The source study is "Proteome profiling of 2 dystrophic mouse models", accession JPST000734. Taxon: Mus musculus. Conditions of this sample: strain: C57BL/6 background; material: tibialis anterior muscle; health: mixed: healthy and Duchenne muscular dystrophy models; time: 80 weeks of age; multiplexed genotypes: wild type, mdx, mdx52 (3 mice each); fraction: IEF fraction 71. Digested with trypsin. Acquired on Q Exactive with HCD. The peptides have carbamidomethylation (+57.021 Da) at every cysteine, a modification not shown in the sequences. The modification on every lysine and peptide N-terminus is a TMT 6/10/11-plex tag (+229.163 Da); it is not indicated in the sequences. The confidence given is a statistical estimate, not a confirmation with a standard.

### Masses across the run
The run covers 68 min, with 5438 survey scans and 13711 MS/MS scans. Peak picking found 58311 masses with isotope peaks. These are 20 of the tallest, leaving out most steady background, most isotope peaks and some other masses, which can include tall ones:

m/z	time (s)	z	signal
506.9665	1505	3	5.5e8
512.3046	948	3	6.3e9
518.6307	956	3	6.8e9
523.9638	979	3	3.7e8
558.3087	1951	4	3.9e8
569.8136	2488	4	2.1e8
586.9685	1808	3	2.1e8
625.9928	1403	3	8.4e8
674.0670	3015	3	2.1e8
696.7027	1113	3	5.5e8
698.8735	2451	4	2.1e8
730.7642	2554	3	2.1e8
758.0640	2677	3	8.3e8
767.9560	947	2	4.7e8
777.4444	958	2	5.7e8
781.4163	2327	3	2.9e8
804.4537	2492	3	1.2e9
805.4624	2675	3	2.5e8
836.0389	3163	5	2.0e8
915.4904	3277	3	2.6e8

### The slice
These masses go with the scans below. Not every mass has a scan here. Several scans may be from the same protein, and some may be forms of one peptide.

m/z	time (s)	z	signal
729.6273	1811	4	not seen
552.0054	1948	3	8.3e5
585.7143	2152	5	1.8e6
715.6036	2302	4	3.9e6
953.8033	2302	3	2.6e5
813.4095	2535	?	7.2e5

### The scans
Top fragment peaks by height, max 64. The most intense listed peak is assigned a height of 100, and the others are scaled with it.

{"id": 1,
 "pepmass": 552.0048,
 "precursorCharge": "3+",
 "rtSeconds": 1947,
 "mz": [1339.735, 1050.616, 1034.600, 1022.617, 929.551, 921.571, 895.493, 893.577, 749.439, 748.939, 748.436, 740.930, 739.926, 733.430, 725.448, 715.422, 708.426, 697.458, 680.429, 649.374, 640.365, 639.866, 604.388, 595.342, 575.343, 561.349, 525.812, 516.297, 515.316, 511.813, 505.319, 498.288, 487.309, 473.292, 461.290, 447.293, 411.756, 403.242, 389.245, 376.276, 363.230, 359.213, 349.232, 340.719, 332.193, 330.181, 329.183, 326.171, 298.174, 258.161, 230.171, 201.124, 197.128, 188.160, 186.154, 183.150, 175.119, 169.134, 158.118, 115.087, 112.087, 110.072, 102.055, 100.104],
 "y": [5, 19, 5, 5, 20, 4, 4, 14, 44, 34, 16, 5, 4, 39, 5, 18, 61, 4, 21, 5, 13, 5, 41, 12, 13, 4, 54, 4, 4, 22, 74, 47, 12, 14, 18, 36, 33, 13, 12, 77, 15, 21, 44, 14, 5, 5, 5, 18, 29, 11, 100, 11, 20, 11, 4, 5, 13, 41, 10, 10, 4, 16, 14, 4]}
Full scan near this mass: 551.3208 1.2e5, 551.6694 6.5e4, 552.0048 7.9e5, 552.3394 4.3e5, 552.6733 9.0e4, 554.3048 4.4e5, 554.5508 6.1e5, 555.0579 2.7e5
Labelled peaks: 376.276 = y1+ +K, 505.319 = y2+ +E, 604.388 = y3+ +V, 733.430 = y4+ +E, 929.551 = y6+ +PV, 359.213 = b1+ +E, 515.316 = b2+ +R, 258.161 = b2++, 725.448 = b4+ +PL, 363.230 = b4++, 411.756 = b5++ +P, 921.571 = b6+ +V, 461.290 = b6++, 1050.616 = b7+ +E, 525.812 = b7++, 575.343 = b8++ +V, 639.866 = b9++ +E, 487.309 = y2-H2O+, 715.422 = y4-H2O+, 561.349 = y8-H2O++, 498.288 = b2-NH3+, 595.342 = b3-NH3+, 298.174 = b3-NH3++, 708.426 = b4-NH3+, 403.242 = b5-NH3++, 697.458 = a4+, 893.577 = a6+, 1022.617 = a7+, 169.134 = internal PV-CO, 197.128 = internal PV, 326.171 = internal PVE, 102.055 = Imm-E, 112.087 = Imm-R-NH3, 230.171 = tag ion
Best hit: ERPLPVEVEK
Confidence: confident, 99%
From: Hepatoma-derived growth factor (Hdgf, P51859)

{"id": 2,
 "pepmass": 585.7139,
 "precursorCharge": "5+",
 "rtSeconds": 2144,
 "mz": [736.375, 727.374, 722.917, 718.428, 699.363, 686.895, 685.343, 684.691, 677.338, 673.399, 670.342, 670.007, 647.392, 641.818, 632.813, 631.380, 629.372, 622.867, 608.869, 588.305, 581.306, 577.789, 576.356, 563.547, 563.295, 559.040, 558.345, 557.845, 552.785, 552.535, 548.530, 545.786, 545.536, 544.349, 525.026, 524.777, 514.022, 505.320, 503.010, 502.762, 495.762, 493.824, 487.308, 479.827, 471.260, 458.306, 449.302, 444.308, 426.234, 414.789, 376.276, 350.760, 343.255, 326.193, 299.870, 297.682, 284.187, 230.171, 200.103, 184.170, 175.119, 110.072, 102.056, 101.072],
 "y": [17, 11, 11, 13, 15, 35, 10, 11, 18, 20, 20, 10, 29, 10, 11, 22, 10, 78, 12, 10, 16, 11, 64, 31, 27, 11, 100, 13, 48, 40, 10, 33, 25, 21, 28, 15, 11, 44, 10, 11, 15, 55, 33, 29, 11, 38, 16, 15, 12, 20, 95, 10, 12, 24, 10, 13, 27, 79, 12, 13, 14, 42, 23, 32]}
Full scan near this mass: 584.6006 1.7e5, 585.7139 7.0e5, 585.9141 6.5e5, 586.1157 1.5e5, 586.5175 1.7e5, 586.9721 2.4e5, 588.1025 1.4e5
Labelled peaks: none
Best hit: unassigned

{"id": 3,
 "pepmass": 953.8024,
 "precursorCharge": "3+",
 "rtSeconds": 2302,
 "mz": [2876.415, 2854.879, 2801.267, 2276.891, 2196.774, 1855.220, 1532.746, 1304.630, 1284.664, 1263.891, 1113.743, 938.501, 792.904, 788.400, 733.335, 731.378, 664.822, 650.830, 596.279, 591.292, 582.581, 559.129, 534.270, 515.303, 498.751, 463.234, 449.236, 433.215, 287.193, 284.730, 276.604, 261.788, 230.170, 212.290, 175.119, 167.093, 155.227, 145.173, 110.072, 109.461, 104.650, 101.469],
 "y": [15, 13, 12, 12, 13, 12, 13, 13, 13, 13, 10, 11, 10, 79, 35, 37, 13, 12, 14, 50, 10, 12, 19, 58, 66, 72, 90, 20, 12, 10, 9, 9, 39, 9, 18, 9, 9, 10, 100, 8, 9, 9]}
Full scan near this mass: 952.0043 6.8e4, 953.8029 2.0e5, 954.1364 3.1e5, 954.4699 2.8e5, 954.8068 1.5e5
Labelled peaks: 175.119 = y1+ +R, 433.215 = y4+ +SGN, 596.279 = y5+ +Y, 733.335 = y6+ +H, 287.193 = b1+ +G, 515.303 = b3+ +ID, 731.378 = b5+ +SE, 788.400 = b6+ +G, 463.234 = b7++ +H, 498.751 = b8++ +A, 534.270 = b9++ +A, 591.292 = b10++ +N, 664.822 = b11++ +F, 110.072 = Imm-H, 230.170 = tag ion
Best hit: GIDSEGHAANFVETEQIVHYSGNR
Confidence: confident, 99%
From: Phosphatidylinositol-3-phosphatase SAC1 (Sacm1l, Q9EP69)

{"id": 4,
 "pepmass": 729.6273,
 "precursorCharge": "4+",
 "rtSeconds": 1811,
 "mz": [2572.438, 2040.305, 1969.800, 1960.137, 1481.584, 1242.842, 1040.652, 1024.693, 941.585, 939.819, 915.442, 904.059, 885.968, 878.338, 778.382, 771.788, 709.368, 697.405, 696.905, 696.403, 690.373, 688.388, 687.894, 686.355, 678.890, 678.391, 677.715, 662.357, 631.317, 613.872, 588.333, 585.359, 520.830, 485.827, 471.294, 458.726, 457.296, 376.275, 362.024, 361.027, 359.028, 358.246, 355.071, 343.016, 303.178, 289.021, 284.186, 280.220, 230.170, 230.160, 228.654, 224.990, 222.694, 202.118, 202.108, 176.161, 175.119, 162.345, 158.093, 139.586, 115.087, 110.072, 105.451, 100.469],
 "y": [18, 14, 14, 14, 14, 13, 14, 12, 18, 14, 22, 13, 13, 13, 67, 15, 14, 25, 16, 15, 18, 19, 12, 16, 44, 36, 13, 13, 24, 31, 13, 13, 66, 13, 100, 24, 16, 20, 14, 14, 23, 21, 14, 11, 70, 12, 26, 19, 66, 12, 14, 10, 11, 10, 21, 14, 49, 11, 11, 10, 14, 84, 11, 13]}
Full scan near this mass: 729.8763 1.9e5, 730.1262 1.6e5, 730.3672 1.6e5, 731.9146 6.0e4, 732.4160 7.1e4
Labelled peaks: 175.119 = y1+ +R, 303.178 = y2+ +Q, 631.317 = y5+ +QAE, 778.382 = y6+ +F, 915.442 = y7+ +H, 358.246 = b2++ +KQ, 941.585 = b4+ +PE, 471.294 = b4++, 1040.652 = b5+ +V, 520.830 = b5++, 613.872 = b6++ +W, 678.391 = b7++ +E, 158.093 = y1-NH3+, 110.072 = Imm-H, 230.170 = tag ion, 678.890 = b7++ M+1
Best hit: KQPEVWESRDASQ(deam)HFQAEQR
Confidence: likely, 75%
Lower-ranked matches: KQPEVWESRDASQHFQAEQR picked at isotope +1 (unlikely, 15%)
Deamidation and a 13C precursor both add about 1 Da.
From: SUN domain-containing protein 2 (Sun2, Q8BJS4)

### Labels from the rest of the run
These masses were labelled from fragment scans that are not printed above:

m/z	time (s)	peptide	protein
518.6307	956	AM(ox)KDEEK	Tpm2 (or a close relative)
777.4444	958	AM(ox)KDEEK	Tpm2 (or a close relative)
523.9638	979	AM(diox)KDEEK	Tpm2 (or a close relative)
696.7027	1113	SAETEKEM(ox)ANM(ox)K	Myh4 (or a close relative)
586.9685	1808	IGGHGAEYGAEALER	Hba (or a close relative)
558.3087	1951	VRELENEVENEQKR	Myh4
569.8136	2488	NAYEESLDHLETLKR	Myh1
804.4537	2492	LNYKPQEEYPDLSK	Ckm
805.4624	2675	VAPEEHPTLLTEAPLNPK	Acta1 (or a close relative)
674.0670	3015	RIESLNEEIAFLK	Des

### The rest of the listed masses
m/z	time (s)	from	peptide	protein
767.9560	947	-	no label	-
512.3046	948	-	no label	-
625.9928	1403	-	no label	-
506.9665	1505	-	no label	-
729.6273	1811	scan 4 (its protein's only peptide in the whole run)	KQPEVWESRDASQ(deam)HFQAEQR (uncertain)	Sun2 (rests on one peptide)
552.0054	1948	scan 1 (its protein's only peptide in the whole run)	ERPLPVEVEK	Hdgf (rests on one peptide)
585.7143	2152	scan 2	no label	-
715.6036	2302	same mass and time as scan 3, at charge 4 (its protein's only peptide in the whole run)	GIDSEGHAANFVETEQIVHYSGNR	Sacm1l (rests on one peptide)
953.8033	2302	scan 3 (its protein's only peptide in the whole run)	GIDSEGHAANFVETEQIVHYSGNR	Sacm1l (rests on one peptide)
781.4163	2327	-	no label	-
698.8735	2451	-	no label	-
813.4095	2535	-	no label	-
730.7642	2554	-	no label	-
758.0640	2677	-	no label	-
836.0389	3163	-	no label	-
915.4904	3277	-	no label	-